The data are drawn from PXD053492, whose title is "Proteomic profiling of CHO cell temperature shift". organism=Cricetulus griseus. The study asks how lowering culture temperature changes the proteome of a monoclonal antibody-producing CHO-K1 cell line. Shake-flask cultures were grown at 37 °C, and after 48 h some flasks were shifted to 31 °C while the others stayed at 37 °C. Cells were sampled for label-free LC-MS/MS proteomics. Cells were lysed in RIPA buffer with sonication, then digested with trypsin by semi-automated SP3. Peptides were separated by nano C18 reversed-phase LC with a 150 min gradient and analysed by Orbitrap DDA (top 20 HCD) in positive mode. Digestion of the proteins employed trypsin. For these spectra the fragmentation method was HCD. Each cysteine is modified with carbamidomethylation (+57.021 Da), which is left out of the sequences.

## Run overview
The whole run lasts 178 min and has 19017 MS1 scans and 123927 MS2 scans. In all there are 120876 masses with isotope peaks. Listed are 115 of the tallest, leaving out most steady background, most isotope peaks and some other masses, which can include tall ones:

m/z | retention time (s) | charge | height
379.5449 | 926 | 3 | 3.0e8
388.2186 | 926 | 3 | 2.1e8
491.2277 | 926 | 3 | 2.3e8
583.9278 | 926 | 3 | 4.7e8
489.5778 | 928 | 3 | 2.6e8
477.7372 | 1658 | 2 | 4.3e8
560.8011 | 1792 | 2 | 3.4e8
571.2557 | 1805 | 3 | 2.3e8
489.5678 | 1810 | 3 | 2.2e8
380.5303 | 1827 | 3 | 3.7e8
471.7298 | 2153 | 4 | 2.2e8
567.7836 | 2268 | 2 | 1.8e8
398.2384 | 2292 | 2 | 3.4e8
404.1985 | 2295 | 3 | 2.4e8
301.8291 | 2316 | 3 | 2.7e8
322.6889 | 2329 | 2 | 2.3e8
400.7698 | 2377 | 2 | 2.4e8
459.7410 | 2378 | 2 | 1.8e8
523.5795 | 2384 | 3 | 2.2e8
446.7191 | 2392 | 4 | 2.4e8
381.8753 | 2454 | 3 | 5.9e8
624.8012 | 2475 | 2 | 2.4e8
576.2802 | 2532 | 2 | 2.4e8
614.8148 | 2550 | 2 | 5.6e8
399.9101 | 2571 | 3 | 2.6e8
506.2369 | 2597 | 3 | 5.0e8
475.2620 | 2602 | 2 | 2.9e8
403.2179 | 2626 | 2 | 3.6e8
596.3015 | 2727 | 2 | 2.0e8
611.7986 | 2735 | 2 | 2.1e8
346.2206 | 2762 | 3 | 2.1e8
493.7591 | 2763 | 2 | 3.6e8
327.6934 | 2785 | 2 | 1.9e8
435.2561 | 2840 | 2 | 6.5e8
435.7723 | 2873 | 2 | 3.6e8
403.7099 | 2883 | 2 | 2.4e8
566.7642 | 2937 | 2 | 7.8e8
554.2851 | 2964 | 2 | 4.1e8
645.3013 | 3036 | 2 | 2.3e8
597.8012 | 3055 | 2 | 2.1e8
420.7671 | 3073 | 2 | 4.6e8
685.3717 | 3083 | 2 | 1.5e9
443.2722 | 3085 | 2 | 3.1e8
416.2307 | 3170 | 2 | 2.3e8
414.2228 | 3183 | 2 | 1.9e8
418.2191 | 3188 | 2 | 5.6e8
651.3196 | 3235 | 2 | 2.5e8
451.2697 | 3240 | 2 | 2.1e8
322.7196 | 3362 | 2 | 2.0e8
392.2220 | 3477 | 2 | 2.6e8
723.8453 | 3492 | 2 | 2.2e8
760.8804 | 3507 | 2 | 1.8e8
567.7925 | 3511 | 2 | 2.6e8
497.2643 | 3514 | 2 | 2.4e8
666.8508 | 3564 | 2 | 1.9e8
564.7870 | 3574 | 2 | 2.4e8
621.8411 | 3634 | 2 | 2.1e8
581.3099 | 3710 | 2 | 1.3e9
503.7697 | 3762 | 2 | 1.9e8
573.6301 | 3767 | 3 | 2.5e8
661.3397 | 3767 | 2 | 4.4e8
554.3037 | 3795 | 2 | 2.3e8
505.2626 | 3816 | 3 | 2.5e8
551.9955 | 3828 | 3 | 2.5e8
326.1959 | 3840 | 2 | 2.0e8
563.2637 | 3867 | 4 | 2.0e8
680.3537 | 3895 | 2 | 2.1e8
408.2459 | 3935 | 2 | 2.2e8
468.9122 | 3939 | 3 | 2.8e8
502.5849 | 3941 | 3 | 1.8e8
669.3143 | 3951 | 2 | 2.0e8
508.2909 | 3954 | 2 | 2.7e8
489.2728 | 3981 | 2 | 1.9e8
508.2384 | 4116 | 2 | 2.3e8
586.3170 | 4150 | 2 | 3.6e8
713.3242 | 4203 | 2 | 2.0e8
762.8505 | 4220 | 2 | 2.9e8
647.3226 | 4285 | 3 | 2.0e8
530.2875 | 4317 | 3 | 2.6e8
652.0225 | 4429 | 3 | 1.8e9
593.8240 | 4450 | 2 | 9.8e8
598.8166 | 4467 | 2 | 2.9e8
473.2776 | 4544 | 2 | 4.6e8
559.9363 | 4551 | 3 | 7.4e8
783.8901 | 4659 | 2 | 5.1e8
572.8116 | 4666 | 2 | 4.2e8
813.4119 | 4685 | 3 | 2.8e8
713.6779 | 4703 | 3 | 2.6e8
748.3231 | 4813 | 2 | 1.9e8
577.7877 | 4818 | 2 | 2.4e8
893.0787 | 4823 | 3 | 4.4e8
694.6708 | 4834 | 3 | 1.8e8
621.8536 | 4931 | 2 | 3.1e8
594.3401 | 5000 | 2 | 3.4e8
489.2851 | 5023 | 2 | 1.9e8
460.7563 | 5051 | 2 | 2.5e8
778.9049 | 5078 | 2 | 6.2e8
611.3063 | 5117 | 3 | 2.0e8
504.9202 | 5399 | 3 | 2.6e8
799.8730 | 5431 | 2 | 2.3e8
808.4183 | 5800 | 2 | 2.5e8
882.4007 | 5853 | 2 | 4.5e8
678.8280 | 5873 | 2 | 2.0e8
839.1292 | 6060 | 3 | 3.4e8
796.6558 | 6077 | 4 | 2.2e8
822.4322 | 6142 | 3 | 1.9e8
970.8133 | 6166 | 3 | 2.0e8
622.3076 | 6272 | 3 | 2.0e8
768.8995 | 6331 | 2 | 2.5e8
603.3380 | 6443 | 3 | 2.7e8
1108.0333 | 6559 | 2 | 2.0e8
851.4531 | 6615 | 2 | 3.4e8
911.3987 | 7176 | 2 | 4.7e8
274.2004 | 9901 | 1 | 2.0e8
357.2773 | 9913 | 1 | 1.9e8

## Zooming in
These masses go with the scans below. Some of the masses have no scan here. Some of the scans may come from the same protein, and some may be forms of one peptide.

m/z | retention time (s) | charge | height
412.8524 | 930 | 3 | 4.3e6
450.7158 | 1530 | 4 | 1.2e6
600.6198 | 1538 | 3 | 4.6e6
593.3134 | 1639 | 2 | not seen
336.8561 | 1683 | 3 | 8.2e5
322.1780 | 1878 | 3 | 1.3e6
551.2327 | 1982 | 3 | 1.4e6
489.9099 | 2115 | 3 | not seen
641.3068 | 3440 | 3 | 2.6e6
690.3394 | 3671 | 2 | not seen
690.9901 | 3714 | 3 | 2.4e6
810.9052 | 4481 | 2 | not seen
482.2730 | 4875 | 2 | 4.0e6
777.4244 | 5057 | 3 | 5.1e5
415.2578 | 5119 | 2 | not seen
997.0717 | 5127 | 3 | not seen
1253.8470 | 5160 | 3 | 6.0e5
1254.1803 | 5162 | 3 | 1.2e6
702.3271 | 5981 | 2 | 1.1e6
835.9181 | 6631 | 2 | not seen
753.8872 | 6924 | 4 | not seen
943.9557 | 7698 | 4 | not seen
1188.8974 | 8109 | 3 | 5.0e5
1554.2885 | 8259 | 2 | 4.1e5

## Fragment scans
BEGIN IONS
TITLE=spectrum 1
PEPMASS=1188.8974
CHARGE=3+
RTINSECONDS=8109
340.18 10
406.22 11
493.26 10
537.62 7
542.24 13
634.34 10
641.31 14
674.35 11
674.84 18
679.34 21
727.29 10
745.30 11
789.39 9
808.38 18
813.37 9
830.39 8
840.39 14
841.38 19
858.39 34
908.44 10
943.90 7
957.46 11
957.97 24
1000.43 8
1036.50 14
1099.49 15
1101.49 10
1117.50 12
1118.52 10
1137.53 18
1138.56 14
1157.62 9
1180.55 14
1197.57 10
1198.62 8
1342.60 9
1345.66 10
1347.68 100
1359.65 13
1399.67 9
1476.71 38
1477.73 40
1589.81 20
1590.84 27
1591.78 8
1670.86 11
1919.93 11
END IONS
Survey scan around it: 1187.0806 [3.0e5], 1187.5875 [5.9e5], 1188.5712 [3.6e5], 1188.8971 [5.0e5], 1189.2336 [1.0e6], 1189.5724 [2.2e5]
Peak assignments:
y4 406.22
y5 493.26
y6 679.34
y7 808.38
y9 1036.50
y10 1137.53
y12 1347.68
y12^2 674.35
y13 1476.71
y14 1589.81
y17 1919.93
b7 745.30
b8 858.39
b11 1197.57
y24-17^2 1345.66
b7-18 727.29
b8-18 840.39
b11-17 1180.55
a8 830.39
PIE internal 340.18
PIESD internal 542.24
PIESDV internal 641.31
y12^2 isotope 674.84
y13 isotope 1477.73
Ranked matches:
1. LGENDESLPIESDVFN[Deamidated]NTLEPLTEVEWSSATK (less likely, 35%)
2. LGENDESLPIESDVFNNTLEPLTEVEWSSATK isolated at M+1 (less likely, 30%)
3. LGENDESLPIESDVFNN[Deamidated]TLEPLTEVEWSSATK (less likely, 25%)
A deamidated peptide is hard to tell from a heavier isotope of the unmodified one.
From: Centromere-associated protein E (Cenpe, A0A9J7FAF1)

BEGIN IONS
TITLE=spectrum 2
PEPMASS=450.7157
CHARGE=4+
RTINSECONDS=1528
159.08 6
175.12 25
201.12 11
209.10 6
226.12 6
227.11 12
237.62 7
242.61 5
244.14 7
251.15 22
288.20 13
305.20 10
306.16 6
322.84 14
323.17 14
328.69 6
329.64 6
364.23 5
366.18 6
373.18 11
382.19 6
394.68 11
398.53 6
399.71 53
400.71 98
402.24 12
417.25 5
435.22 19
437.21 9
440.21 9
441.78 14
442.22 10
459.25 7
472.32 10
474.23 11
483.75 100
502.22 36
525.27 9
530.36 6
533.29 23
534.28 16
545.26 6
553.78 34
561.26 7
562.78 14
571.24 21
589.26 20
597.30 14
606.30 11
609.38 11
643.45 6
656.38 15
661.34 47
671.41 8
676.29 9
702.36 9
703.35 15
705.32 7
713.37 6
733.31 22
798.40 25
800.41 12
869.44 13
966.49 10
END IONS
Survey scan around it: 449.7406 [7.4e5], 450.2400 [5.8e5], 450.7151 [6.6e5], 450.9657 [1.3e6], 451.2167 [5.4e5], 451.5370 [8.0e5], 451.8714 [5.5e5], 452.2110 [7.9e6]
Peak assignments:
y1 175.12
y2 288.20
y3 402.24
y4 533.29
y5 661.34
y6 798.40
y6^2 399.71
y7 869.44
y7^2 435.22
y8 966.49
y8^2 483.75
y8^3 322.84
y9^2 534.28
y10^2 562.78
y11^2 606.30
b2 244.14
b3 373.18
b4 502.22
b5 589.26
b6 676.29
b7 733.31
y9-18^2 525.27
y10-18^2 553.78
y11-18^2 597.30
b2-17 227.11
b4-18^2 242.61
b5-18 571.24
b6-18^2 329.64
b11-18^2 561.26
a4 474.23
a7 705.32
GT internal 159.08
AH internal 209.10
PAH internal 306.16
y8^3 isotope 323.17
Ranked matches:
1. SREESSGTPAHQMNLR (almost certain, 99%)
From: Fermitin family homolog 2 isoform X2 (Fermt2, A0A8C2QEF2)

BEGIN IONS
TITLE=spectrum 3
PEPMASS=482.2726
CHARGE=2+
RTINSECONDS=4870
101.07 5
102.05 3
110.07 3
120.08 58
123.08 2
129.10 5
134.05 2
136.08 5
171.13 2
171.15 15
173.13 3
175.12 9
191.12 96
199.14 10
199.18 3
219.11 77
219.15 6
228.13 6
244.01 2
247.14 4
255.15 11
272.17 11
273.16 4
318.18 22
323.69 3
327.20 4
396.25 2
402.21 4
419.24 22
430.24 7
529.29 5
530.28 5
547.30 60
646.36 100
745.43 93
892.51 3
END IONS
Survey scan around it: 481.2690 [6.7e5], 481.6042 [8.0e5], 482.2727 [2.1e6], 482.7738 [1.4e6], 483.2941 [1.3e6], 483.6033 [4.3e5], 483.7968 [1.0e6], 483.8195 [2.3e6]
Peak assignments:
y1 175.12
y2 272.17
y3 419.24
y4 547.30
y5 646.36
y5^2 323.69
y6 745.43
y7 892.51
b2 219.11
b3 318.18
y2-17 255.15
y3-17 402.21
y4-18 529.29
y4-17 530.28
a2 191.12
VV-28 internal 171.15
VV internal 199.14
FV-28 internal 219.15
VQ internal 228.13
FV internal 247.14
VVQ internal 327.20
imm(Q) 101.07
imm(F) 120.08
Ranked matches:
1. AFVVQFPR (almost certain, 99%)
From: Tumor suppressor ARF isoform X2 (LOC100764983, A0A9J7FCD2)

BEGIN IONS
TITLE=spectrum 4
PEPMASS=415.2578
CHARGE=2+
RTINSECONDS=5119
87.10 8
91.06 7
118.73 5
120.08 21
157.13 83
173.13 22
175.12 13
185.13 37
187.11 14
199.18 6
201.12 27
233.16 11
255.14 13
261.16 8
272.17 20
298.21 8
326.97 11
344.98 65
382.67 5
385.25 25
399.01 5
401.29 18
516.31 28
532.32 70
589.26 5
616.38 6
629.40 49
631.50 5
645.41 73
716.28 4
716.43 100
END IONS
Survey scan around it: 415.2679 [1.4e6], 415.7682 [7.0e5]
Peak assignments:
y1 175.12
y3 401.29
y4 516.31
y5 629.40
y6 716.43
b2 201.12
a2 173.13
Ranked matches:
1. ISLDLLR (more likely than not, 65%)
2. LSLDLLR (less likely, 20%)
3. LSLDILR (less likely, 5%)
The I/L forms fit the peaks equally well.
From: Activator 1 subunit 5 (I79_001208, G3GU57)

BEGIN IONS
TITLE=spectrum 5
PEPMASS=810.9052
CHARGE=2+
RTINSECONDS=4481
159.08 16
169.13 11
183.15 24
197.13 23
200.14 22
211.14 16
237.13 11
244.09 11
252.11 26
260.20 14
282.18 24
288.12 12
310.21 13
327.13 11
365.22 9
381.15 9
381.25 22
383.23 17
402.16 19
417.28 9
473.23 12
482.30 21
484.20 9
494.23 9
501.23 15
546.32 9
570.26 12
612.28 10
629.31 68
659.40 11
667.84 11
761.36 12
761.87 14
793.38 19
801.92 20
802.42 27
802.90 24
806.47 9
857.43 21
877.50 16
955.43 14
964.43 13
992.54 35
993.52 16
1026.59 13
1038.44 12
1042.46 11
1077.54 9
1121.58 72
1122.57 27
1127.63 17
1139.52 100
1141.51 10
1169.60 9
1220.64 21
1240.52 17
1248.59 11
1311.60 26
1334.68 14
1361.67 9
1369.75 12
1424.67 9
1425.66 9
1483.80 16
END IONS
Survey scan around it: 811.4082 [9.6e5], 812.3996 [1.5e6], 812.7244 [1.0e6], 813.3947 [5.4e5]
Peak assignments:
y5 629.31
y8 955.43
y9 1042.46
y10 1139.52
y10^2 570.26
y12 1311.60
y13 1424.67
y14^2 761.36
b2 197.13
b3 310.21
b4 381.25
b5 482.30
y11-17^2 612.28
a2 169.13
PIA internal 282.18
PND internal 327.13
PIAT internal 383.23
y14^2 isotope 761.87
Ranked matches:
1. VPIATPSPNDPWNGR (almost certain, 99%)
From: E3 ubiquitin-protein ligase CBL (Cbl, A0A8C2QLG7)

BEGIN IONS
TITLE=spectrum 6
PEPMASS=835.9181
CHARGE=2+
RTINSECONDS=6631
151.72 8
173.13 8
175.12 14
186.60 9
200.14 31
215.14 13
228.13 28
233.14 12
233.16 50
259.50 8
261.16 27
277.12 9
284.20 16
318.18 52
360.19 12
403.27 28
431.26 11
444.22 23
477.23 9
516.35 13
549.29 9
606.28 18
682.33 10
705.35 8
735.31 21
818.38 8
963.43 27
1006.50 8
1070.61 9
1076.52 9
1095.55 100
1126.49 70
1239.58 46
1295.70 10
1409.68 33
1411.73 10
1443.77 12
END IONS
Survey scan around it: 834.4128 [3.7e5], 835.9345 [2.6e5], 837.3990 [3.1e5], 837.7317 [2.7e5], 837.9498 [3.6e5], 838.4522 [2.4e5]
Peak assignments: nothing assigned
Ranked matches: unknown

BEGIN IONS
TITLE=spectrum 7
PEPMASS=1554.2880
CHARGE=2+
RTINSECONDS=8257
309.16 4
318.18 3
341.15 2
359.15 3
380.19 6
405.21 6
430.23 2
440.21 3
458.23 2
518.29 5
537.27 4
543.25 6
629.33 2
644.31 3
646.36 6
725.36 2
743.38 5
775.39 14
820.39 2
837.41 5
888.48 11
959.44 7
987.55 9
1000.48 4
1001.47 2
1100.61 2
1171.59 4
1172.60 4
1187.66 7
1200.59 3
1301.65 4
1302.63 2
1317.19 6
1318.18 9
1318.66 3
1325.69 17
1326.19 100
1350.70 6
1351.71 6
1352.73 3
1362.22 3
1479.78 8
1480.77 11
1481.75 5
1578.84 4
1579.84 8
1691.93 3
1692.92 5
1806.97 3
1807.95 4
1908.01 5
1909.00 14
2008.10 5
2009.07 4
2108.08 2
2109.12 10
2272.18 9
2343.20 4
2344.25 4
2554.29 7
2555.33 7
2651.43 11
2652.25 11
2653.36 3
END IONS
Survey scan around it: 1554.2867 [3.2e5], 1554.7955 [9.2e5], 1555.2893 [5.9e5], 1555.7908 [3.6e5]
Peak assignments:
y3 318.18
y4 405.21
y5 518.29
y6 646.36
y7 775.39
y8 888.48
y9 987.55
y10 1100.61
y11 1187.66
y12 1350.70
y13 1479.78
y14 1578.84
y15 1691.93
y16 1806.97
y17 1908.01
y19 2108.08
y21^2 1171.59
y24^2 1325.69
b5 458.23
b9 837.41
b10 1000.48
b12 1200.59
b13 1301.65
y6-17 629.33
y24-17^2 1317.19
b5-18 440.21
b6-18 537.27
b9-17 820.39
a5 430.23
a12 1172.60
PPN internal 309.16
GETA internal 359.15
APPN internal 380.19
PPNAY internal 543.25
PPNAYT internal 644.31
y12 isotope 1351.71
y13 isotope 1480.77
y15 isotope 1692.92
Ranked matches:
1. VGETAPPNAYTVTDLVEYSIVIEQLSNGK (almost certain, 99%)
From: Dolichyl-diphosphooligosaccharide--protein glycosyltransferase 48 kDa subunit (Ddost, G3H9T1)

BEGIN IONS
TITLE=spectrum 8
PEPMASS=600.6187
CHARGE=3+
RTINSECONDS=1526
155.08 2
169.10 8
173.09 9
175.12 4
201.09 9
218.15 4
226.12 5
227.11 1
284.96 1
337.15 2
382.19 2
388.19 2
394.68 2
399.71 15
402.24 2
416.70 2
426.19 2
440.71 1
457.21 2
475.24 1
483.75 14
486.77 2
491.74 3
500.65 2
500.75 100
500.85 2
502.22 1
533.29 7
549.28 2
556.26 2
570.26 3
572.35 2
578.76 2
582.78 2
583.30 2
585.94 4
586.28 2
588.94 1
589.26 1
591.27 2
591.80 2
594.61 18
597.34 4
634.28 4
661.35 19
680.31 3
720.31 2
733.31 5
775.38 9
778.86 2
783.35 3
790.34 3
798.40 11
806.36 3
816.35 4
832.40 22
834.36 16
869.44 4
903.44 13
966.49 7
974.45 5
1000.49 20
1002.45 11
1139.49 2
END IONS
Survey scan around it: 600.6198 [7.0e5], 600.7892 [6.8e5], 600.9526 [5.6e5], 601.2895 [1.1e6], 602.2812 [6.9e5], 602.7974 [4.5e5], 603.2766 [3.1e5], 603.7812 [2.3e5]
The same neutral mass as scan 2, in a different charge state and at about the same time. Shared peaks include that scan's y3, y4, y5, y6, y6^2, y7, y8 and y8^2.
Peak assignments:
y1 175.12
y3 402.24
y4 533.29
y5 661.35
y6 798.40
y6^2 399.71
y7 869.44
y8 966.49
y8^2 483.75
y14^2 778.86
b4 502.22
b5 589.26
b7 733.31
b8 834.36
b10 1002.45
b11^2 570.26
b12^2 634.28
y8-17^2 475.24
b8-18 816.35
b9-18^2 457.21
a8 806.36
a10 974.45
parent-18^3 594.61
Ranked matches:
1. SREESSGTPAHQMNLR (almost certain, 99%)
From: Fermitin family homolog 2 isoform X2 (Fermt2, A0A8C2QEF2)
Likely interfering peptide: AEPAGPETTEAK/2 at m/z 600.79, with b2 201.09, y2 218.15, y7 775.38, y8 832.40, y9 903.44, y10 1000.49

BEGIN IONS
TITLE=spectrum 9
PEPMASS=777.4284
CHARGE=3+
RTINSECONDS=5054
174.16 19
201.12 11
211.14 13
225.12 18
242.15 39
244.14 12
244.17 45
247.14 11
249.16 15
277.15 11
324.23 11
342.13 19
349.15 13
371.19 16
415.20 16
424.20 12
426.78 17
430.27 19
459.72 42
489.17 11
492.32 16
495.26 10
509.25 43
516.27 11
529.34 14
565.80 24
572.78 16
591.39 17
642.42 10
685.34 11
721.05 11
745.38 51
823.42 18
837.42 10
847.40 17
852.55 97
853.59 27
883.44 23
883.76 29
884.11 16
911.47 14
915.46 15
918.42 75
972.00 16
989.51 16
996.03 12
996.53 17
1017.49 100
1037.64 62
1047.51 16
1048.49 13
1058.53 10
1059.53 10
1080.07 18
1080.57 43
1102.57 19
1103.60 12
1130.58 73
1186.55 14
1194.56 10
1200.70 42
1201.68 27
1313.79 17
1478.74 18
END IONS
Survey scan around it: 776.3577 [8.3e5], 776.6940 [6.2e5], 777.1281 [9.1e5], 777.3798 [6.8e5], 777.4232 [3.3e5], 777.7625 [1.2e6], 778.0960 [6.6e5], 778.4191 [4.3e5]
Peak assignments:
y2 244.17
y4 430.27
y5 529.34
y6 642.42
y8 852.55
y8^2 426.78
y10 1037.64
y11 1200.70
y12 1313.79
b2 244.14
b9 847.40
b9^2 424.20
b10 918.42
b10^2 459.72
b11 1017.49
b11^2 509.25
b12 1130.58
b12^2 565.80
b15 1478.74
b7-18 685.34
b9-18^2 415.20
PL internal 211.14
LY-28 internal 249.16
LY internal 277.15
PLL internal 324.23
Ranked matches:
1. SRPSSTSSGAVLYGQPLLVSVPK (almost certain, 99%)
From: Ubiquitin carboxyl-terminal hydrolase (Usp4, A0A8C2LTD4)

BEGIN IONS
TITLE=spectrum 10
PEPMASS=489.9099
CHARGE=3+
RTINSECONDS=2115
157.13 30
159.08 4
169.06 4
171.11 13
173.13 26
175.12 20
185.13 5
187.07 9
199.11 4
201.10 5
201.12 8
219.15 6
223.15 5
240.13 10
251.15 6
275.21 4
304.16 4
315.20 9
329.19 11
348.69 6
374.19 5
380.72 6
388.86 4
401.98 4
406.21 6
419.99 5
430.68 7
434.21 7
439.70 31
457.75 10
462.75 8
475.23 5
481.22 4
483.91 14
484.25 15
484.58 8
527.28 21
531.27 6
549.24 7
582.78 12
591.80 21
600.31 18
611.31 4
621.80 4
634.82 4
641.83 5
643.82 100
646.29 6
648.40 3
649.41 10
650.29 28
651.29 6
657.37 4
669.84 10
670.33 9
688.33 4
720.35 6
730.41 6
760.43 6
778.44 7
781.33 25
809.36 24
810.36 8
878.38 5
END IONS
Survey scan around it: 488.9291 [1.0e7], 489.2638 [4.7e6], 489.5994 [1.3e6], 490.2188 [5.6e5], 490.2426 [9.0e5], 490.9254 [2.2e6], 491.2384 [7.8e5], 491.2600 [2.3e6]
Peak assignments:
y1 175.12
y2 304.16
y5^2 348.69
y6^2 406.21
y7^2 462.75
y8^2 527.28
y9^2 591.80
y11^2 669.84
b2 187.07
b10^2 582.78
b2-18 169.06
a2 159.08
parent-18^3 483.91
parent-18^3 isotope 484.25
Ranked matches:
1. EGVEEIDRHVER (almost certain, 99%)
From: Pre-mRNA-splicing factor 38B (Prpf38b, A0A061INW6)

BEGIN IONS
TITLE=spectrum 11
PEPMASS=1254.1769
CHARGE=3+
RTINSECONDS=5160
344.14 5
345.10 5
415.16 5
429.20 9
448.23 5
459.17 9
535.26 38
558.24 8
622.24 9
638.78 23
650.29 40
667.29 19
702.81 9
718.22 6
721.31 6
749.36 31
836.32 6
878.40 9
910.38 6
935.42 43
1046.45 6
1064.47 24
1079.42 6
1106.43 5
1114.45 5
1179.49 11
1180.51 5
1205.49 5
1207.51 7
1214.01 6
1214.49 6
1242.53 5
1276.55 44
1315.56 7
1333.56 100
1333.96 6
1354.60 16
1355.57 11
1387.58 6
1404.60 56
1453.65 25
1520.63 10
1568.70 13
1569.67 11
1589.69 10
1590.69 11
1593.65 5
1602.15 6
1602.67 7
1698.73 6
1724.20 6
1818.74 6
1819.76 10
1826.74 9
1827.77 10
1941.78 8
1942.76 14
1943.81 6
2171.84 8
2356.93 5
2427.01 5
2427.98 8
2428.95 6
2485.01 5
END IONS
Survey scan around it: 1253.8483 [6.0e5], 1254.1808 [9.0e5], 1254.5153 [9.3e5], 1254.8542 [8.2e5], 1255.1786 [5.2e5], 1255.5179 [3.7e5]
Peak assignments:
y3 448.23
y4 535.26
y5 650.29
y6 749.36
y7 878.40
y8 935.42
y9 1064.47
y10 1179.49
y11 1276.55
y11^2 638.78
y12 1333.56
y12^2 667.29
y13 1404.60
y13^2 702.81
y15 1590.69
y18 1819.76
y18^2 910.38
y28^2 1520.63
y29^2 1602.15
y31^2 1724.20
b4 429.20
b5 558.24
b6 721.31
b7 836.32
b9 1079.42
b10 1207.51
b11 1354.60
b12 1453.65
b13 1568.70
b15 1826.74
b16 1941.78
b20^2 1114.45
b21 2356.93
b22 2427.98
b22^2 1214.49
b23 2485.01
y9-18 1046.45
y12-18 1315.56
y13-17 1387.58
y29-17^2 1593.65
b22-18^2 1205.49
VDE internal 344.14
DGGD internal 345.10
DVDE internal 459.17
b16 isotope 1942.76
Ranked matches:
1. VDVDEYDENKFVDEEDGGDGQ[Deamidated]AGPDEGEVDSCLR (about even, 45%)
2. none of these (about even, 55%)
From: Actin-related protein 2/3 complex subunit 5 (Arpc5, A0A8C2QE95), if the peptide is right

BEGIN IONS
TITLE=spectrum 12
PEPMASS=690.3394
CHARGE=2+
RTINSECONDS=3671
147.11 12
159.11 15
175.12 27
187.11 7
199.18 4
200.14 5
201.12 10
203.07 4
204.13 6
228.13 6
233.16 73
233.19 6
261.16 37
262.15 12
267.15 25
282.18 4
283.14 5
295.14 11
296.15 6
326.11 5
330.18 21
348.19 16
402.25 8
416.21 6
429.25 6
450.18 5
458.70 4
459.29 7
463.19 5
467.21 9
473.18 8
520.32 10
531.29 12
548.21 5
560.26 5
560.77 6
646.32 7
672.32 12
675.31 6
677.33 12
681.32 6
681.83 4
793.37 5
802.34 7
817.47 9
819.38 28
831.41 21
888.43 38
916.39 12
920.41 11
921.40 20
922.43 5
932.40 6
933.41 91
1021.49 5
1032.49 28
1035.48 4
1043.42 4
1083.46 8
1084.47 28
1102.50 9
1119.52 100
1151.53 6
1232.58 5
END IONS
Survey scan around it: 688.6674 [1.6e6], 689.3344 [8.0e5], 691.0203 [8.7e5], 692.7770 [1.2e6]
Peak assignments:
y1 175.12
y3 402.25
y4 531.29
y6 819.38
y7 933.41
y7^2 467.21
y8 1032.49
y9 1119.52
y9^2 560.26
b2 261.16
b3 348.19
y6-17 802.34
y7-17 916.39
y7-17^2 458.70
y9-17 1102.50
b3-18 330.18
b4-18 429.25
a2 233.16
parent-17^2 681.83
SV-28 internal 159.11
SV internal 187.11
NI-28 internal 200.14
LS internal 201.12
NI internal 228.13
y9^2 isotope 560.77
Ranked matches:
1. FLSVNQCENIR (almost certain, 99%)
From: Origin recognition complex subunit 3 (Orc3, A0A9J7JGX3)

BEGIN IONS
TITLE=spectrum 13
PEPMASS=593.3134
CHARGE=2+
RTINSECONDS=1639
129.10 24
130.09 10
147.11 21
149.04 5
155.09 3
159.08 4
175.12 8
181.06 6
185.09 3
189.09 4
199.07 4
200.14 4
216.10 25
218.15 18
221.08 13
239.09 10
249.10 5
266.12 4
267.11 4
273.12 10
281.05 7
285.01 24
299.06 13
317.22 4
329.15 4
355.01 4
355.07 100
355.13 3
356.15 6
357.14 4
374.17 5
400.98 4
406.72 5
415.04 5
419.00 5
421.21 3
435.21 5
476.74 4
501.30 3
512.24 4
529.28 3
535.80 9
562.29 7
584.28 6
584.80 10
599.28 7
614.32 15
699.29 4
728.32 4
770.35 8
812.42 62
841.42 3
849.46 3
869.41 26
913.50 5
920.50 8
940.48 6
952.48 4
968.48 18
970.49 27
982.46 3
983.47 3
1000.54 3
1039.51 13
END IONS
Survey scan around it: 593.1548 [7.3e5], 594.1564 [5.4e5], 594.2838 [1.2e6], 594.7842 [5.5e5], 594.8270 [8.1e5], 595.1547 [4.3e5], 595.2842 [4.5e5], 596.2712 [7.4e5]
Peak assignments:
y1 147.11
y2 218.15
y3 317.22
y11^2 535.80
b6 584.28
b7 699.29
b8 770.35
b9 869.41
b9^2 435.21
b10 968.48
b11 1039.51
y1-18 129.10
y1-17 130.09
y2-18 200.14
a2 159.08
a9 841.42
a10 940.48
parent-17^2 584.80
Ranked matches:
1. DASGRPDAVVAK (almost certain, 98%)
From: Ubiquitin carboxyl-terminal hydrolase (Usp4, A0A8C2LTD4)
Likely interfering peptide: SQGTPTPVQDR/2 at m/z 593.30, with y1 175.12, b2 216.10, b3 273.12, b4 374.17, y5 614.32, y7 812.42, y9 970.49

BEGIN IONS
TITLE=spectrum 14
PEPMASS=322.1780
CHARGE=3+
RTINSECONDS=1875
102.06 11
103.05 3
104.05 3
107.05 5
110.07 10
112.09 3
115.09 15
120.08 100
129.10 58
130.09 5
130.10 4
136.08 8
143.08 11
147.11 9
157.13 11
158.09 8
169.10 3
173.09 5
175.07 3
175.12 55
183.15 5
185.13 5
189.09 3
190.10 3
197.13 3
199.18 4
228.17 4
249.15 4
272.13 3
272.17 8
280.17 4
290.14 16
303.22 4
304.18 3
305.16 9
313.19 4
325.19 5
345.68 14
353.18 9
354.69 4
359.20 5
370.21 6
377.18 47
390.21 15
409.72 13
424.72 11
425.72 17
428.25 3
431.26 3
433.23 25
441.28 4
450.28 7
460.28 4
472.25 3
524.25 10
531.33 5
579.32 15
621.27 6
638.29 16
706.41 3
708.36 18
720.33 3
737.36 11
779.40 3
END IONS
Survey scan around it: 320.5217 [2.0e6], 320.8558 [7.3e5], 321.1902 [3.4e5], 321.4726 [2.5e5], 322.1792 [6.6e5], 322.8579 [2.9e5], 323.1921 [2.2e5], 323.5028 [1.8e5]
Peak assignments:
y1 175.12
y2 290.14
y3 377.18
y3^2 189.09
y4 524.25
y5 638.29
y6 737.36
y7^2 433.23
b2 228.17
b4 441.28
y1-17 158.09
y6-17 720.33
y7-17^2 424.72
imm(R-17) 112.09
imm(F) 120.08
Ranked matches:
1. VKVNFSDR (almost certain, 99%)
From: Fermitin family homolog 2 isoform X2 (Fermt2, A0A8C2QEF2)

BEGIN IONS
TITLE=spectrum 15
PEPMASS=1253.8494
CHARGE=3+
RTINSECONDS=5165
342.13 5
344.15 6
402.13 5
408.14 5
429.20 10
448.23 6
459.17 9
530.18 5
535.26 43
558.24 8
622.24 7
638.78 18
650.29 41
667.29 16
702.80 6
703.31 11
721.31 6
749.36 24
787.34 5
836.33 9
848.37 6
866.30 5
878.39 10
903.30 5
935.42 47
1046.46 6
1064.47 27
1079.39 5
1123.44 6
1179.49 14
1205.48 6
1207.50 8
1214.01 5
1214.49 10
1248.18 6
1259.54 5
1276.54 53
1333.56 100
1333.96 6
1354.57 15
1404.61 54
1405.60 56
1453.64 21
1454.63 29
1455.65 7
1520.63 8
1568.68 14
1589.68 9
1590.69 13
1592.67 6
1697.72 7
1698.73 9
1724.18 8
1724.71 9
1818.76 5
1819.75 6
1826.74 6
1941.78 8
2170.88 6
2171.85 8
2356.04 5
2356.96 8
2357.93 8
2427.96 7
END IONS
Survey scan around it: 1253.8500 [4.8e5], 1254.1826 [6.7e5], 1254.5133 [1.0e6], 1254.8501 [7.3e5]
Peak assignments:
y3 448.23
y4 535.26
y5 650.29
y6 749.36
y7 878.39
y8 935.42
y9 1064.47
y10 1179.49
y11 1276.54
y11^2 638.78
y12 1333.56
y12^2 667.29
y13 1404.61
y13^2 702.80
y15 1589.68
y18 1818.76
b4 429.20
b5 558.24
b6 721.31
b7 836.33
b10 1207.50
b11 1354.57
b12 1453.64
b13 1568.68
b14 1697.72
b15 1826.74
b16 1941.78
b19 2170.88
b22^2 1214.01
y9-18 1046.46
y11-17 1259.54
y29-18^2 1592.67
b22-17^2 1205.48
parent-17^3 1248.18
PDE internal 342.13
VDE internal 344.15
DEY internal 408.14
DVDE internal 459.17
y13 isotope 1405.60
y15 isotope 1590.69
b14 isotope 1698.73
y18 isotope 1819.75
Ranked matches:
1. VDVDEYDENKFVDEEDGGDGQAGPDEGEVDSCLR (almost certain, 99%)
From: Actin-related protein 2/3 complex subunit 5 (Arpc5, A0A8C2QE95)

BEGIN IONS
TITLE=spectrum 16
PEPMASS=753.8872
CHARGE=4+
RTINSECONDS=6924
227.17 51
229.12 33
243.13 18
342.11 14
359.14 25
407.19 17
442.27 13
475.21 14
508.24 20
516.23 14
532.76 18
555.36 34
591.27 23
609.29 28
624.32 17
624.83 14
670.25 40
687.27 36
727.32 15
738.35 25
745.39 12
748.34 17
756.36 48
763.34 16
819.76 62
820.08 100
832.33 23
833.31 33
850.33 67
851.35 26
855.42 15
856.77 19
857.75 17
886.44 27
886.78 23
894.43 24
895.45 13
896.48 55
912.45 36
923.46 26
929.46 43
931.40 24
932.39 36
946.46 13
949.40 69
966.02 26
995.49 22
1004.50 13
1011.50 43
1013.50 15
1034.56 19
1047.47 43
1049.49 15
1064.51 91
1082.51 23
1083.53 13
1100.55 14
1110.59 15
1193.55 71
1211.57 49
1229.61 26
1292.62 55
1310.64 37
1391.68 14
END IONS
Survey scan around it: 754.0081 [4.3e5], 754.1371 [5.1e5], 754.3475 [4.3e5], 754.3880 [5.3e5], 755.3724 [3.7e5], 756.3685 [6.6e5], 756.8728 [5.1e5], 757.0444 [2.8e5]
Peak assignments:
y4 442.27
y5 555.36
y8 896.48
y9 1011.50
y10 1110.59
y11^2 624.32
y13^2 745.39
y17^2 966.02
y18^2 1034.56
y21^3 819.76
y23^3 886.44
y24^3 929.46
b2 227.17
b9 1082.51
b21^2 1229.61
b22^3 857.75
b9-18 1064.51
b9-18^2 532.76
Ranked matches:
1. LLEAEPEYHSLLQELHVDPEDLPAVR (highly likely, 90%)
From: Integrin alpha FG-GAP repeat containing 2 (Itfg2, G3GUI4)

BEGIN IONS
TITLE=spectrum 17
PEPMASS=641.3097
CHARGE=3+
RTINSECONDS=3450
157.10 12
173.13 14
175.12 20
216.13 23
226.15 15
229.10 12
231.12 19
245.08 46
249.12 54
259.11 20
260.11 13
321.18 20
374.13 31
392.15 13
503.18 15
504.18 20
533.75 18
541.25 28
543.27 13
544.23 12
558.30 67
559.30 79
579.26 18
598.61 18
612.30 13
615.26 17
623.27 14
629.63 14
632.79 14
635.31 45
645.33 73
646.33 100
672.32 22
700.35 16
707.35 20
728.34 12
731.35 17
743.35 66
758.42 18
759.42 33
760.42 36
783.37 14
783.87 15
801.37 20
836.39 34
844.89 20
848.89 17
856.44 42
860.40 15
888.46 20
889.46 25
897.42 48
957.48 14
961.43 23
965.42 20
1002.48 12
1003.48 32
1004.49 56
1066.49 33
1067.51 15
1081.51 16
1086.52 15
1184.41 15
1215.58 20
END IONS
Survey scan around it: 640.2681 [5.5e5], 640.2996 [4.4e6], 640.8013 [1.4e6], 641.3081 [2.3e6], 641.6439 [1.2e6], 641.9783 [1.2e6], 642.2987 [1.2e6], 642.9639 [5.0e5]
Peak assignments:
y3 321.18
y5 579.26
y6 707.35
y7 836.39
y9 1066.49
y9^2 533.75
y13^2 783.37
y14^2 848.89
y15^2 897.42
y15^3 598.61
b2 226.15
b4 543.27
b5 672.32
b6 743.35
b7 856.44
b8 957.48
b9 1086.52
b10 1215.58
b13^2 801.37
b14^2 844.89
y2-18 216.13
b12-17^2 728.34
parent-18^3 635.31
PMWEA internal 615.26
y13^2 isotope 783.87
Ranked matches:
1. KPMWEALTEEKEESKS (almost certain, 99%)
From: Small ribosomal subunit protein uS10m (Mrps10, G3HR54)

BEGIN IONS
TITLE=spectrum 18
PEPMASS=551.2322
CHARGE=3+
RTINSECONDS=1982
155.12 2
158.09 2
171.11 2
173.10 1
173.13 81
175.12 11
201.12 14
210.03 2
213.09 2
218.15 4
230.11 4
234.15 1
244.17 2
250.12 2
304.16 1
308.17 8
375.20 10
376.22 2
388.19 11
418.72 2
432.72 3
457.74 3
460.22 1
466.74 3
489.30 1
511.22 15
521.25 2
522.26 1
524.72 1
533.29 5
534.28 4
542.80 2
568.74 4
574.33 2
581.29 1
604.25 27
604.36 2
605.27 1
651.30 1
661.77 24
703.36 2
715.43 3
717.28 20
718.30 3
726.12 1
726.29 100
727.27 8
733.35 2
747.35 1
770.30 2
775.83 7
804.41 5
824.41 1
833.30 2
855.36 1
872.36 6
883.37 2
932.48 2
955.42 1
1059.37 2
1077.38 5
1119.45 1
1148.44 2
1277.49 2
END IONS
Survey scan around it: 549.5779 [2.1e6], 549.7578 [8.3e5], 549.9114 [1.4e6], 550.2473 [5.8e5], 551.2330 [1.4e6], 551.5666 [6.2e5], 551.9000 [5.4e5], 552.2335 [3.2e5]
Peak assignments:
y1 175.12
y2 304.16
y3 375.20
y6^2 388.19
y8^2 511.22
y9^2 568.74
y10^2 604.25
y11^2 661.77
y12^2 726.29
y13^2 775.83
b2 201.12
b11 1277.49
y1-17 158.09
y9-17 1119.45
y12-18^2 717.28
a2 173.13
Ranked matches:
1. TVEDADMDREDAER (almost certain, 99%)
From: Anaphase-promoting complex subunit 5 (I79_004289, G3H244)

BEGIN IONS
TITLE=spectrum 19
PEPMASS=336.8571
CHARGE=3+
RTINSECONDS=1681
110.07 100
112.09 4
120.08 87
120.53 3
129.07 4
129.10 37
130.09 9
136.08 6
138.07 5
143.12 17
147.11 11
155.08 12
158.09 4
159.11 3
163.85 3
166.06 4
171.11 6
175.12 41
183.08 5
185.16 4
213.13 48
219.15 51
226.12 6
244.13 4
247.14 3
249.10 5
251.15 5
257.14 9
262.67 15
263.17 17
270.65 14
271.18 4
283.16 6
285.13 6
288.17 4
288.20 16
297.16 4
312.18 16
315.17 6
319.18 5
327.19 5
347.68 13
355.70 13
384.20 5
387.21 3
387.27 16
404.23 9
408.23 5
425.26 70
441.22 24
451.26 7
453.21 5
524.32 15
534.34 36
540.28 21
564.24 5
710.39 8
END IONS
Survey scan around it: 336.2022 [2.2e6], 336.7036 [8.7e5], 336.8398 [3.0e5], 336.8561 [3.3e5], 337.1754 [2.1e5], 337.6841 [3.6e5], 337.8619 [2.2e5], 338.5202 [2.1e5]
Peak assignments:
y1 175.12
y2 312.18
y3 441.22
y4 540.28
y4^2 270.65
y5^2 327.19
y6 710.39
y6^2 355.70
y1-17 158.09
b2-17 183.08
b5-18 451.26
a3 271.18
imm(H) 110.07
imm(R-17) 112.09
Ranked matches:
1. QAVGLVEHR (almost certain, 99%)
From: Protein NNX3 (A0A8C2MPK4)

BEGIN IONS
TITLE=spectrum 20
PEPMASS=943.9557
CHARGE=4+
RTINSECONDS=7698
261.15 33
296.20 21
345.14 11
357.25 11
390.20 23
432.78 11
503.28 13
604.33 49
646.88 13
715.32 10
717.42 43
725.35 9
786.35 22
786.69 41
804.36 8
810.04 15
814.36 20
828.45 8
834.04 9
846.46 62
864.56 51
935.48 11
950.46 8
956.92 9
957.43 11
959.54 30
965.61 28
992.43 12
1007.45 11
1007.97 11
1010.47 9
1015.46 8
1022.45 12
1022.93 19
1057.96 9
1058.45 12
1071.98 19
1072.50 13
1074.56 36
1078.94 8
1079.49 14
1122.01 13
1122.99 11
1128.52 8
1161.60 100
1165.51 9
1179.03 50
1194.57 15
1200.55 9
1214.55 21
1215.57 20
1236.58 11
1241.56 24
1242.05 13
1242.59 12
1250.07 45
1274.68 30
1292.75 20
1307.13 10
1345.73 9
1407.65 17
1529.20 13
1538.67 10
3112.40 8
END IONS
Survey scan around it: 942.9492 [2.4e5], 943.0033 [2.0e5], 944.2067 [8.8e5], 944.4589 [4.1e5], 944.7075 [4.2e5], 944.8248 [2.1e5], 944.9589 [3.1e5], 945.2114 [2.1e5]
Peak assignments:
y3 261.15
y4 390.20
y5 503.28
y6 604.33
y7 717.42
y8 846.46
y9 959.54
y10 1074.56
y11 1161.60
y12 1274.68
y13 1345.73
b18^2 1007.45
b19^2 1071.98
b21^2 1179.03
b21^3 786.35
b22^2 1214.55
b22^3 810.04
b23^2 1250.07
b26^2 1407.65
b31^3 1128.52
y8-18 828.45
b3-18 296.20
b14-18 1538.67
b23-17^2 1241.56
b21^3 isotope 786.69
Ranked matches:
1. LSIMTSENHLNNSDKDVDEVDAALSDLEITLEGGK (highly likely, 90%)
From: Fermitin family homolog 2 isoform X2 (Fermt2, A0A8C2QEF2)

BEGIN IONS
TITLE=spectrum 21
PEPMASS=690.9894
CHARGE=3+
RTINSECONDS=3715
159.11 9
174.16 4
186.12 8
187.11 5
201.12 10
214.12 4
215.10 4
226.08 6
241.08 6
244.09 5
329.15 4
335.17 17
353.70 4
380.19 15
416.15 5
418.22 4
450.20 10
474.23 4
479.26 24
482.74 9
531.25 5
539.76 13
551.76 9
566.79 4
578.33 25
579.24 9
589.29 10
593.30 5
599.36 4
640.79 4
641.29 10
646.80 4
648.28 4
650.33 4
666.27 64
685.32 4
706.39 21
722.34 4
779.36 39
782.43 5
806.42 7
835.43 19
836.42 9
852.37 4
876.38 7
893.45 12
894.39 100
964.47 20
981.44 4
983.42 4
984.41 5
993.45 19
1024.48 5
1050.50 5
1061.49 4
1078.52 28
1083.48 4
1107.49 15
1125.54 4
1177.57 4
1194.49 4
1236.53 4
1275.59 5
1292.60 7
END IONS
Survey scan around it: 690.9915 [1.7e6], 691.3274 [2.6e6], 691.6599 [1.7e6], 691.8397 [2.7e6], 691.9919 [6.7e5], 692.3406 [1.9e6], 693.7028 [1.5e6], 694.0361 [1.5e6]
Peak assignments:
y3 335.17
y4 450.20
y5 579.24
y6 666.27
y7 779.36
y8 894.39
y9 993.45
y10 1107.49
y11 1236.53
b3 380.19
b4 479.26
b5 578.33
b6 706.39
b6^2 353.70
b7 835.43
b7^2 418.22
b8 964.47
b8^2 482.74
b9 1078.52
b9^2 539.76
b10 1177.57
b10^2 589.29
b11 1292.60
b11^2 646.80
y8-18 876.38
b8-17^2 474.23
b9-17 1061.49
b9-17^2 531.25
b11-17 1275.59
parent-17^3 685.32
NV-28 internal 186.12
VD-28 internal 187.11
IS internal 201.12
NV internal 214.12
VD internal 215.10
EN-18 internal 226.08
EN internal 244.09
NVD internal 329.15
Ranked matches:
1. LEHVVQEENVDISEDGMK (almost certain, 99%)
From: Activator 1 subunit 5 (I79_001208, G3GU57)

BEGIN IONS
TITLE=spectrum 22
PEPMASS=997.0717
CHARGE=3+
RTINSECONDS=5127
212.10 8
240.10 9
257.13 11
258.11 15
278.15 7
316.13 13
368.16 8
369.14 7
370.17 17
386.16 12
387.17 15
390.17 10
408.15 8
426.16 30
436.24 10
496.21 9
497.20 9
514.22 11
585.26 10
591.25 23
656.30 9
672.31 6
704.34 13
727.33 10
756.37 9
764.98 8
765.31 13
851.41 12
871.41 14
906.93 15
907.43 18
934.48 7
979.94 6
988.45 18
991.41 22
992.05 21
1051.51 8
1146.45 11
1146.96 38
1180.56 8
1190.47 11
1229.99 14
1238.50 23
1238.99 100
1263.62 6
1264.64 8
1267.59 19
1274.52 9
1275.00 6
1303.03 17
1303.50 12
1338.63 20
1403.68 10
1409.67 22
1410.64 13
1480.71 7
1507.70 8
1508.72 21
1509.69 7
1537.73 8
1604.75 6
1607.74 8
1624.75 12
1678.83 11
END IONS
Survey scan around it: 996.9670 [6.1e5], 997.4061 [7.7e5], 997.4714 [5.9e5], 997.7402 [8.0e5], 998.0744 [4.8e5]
Peak assignments:
y2 278.15
y6 756.37
y7 871.41
y19^2 1146.45
y21^2 1238.50
b3 257.13
b4 386.16
b6 514.22
y6-17^2 370.17
y21-17^2 1229.99
b3-17 240.10
b4-18 368.16
b4-17 369.14
b5-17 426.16
b6-18 496.21
b6-17 497.20
parent-17^3 991.41
GAE internal 258.11
Ranked matches:
1. QGAEGAPSPNYDDDDDERADDSLFMMK (highly likely, 90%)
From: E3 ubiquitin-protein ligase CBL (Cbl, A0A8C2QLG7)

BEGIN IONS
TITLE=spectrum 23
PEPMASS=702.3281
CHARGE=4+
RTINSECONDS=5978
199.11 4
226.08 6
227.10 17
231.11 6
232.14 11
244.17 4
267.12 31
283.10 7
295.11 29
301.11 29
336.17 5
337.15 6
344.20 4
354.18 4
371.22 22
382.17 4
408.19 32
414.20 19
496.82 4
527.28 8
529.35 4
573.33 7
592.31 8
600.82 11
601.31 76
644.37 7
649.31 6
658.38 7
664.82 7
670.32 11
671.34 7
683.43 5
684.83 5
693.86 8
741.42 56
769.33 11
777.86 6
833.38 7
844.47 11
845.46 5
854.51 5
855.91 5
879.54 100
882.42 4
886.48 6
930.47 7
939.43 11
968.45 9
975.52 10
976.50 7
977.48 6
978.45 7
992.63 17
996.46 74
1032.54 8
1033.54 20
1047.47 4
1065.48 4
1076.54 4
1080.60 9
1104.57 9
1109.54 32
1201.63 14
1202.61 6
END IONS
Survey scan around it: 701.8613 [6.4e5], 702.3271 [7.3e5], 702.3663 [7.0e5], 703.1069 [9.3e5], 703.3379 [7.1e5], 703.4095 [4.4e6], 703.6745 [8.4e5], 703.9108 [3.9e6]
Peak assignments: nothing assigned
Ranked matches: no peptide assigned

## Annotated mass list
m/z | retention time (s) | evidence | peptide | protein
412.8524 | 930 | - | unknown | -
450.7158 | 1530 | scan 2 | SREESSGTPAHQMNLR | Fermt2
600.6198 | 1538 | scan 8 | SREESSGTPAHQMNLR | Fermt2
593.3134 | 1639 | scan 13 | DASGRPDAVVAK | Usp4
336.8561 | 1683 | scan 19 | QAVGLVEHR | Protein NNX3 (A0A8C2MPK4)
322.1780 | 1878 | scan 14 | VKVNFSDR | Fermt2
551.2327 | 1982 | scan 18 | TVEDADMDREDAER | Anaphase-promoting complex subunit 5 (G3H244)
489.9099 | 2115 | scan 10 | EGVEEIDRHVER | Prpf38b
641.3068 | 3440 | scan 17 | KPMWEALTEEKEESKS | Mrps10
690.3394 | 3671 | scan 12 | FLSVNQCENIR | Orc3
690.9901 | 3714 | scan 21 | LEHVVQEENVDISEDGMK | Activator 1 subunit 5 (G3GU57)
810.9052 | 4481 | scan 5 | VPIATPSPNDPWNGR | Cbl
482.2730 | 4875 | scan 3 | AFVVQFPR | Tumor suppressor ARF isoform X2 (A0A9J7FCD2)
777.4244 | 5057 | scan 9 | SRPSSTSSGAVLYGQPLLVSVPK | Usp4
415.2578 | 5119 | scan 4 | ISLDLLR (I or L uncertain) | Activator 1 subunit 5 (G3GU57)
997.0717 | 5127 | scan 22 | QGAEGAPSPNYDDDDDERADDSLFMMK | Cbl
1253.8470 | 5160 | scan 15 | VDVDEYDENKFVDEEDGGDGQAGPDEGEVDSCLR | Arpc5
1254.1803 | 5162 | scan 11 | VDVDEYDENKFVDEEDGGDGQ[Deamidated]AGPDEGEVDSCLR (only a guess) | Arpc5, if the peptide is right
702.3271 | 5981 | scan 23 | unknown | -
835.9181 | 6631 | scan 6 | unknown | -
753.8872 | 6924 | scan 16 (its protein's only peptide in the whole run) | LLEAEPEYHSLLQELHVDPEDLPAVR | Itfg2 (rests on one peptide)
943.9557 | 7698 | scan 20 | LSIMTSENHLNNSDKDVDEVDAALSDLEITLEGGK | Fermt2
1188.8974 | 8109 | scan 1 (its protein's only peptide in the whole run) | LGENDESLPIESDVFN[Deamidated]NTLEPLTEVEWSSATK (uncertain) | Cenpe (rests on one peptide)
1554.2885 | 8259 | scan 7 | VGETAPPNAYTVTDLVEYSIVIEQLSNGK | Ddost

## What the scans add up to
- Scans 2, 8, 14 and 20: 3 peptides of Fermitin family homolog 2 isoform X2 (Fermt2, A0A8C2QEF2). These scans cover residues 111-118, 338-372 and 420-435 of its 691 residues.
- Scans 4 and 21: 2 peptides of Activator 1 subunit 5 (I79_001208, G3GU57). These scans cover residues 50-56 and 253-270 of its 407 residues.
- Scans 5 and 22: 2 peptides of E3 ubiquitin-protein ligase CBL (Cbl, A0A8C2QLG7). These scans cover residues 443-469 and 596-610 of its 913 residues.
- Scans 9 and 13: 2 peptides of Ubiquitin carboxyl-terminal hydrolase (Usp4, A0A8C2LTD4). These scans cover residues 422-433 and 589-611 of its 963 residues.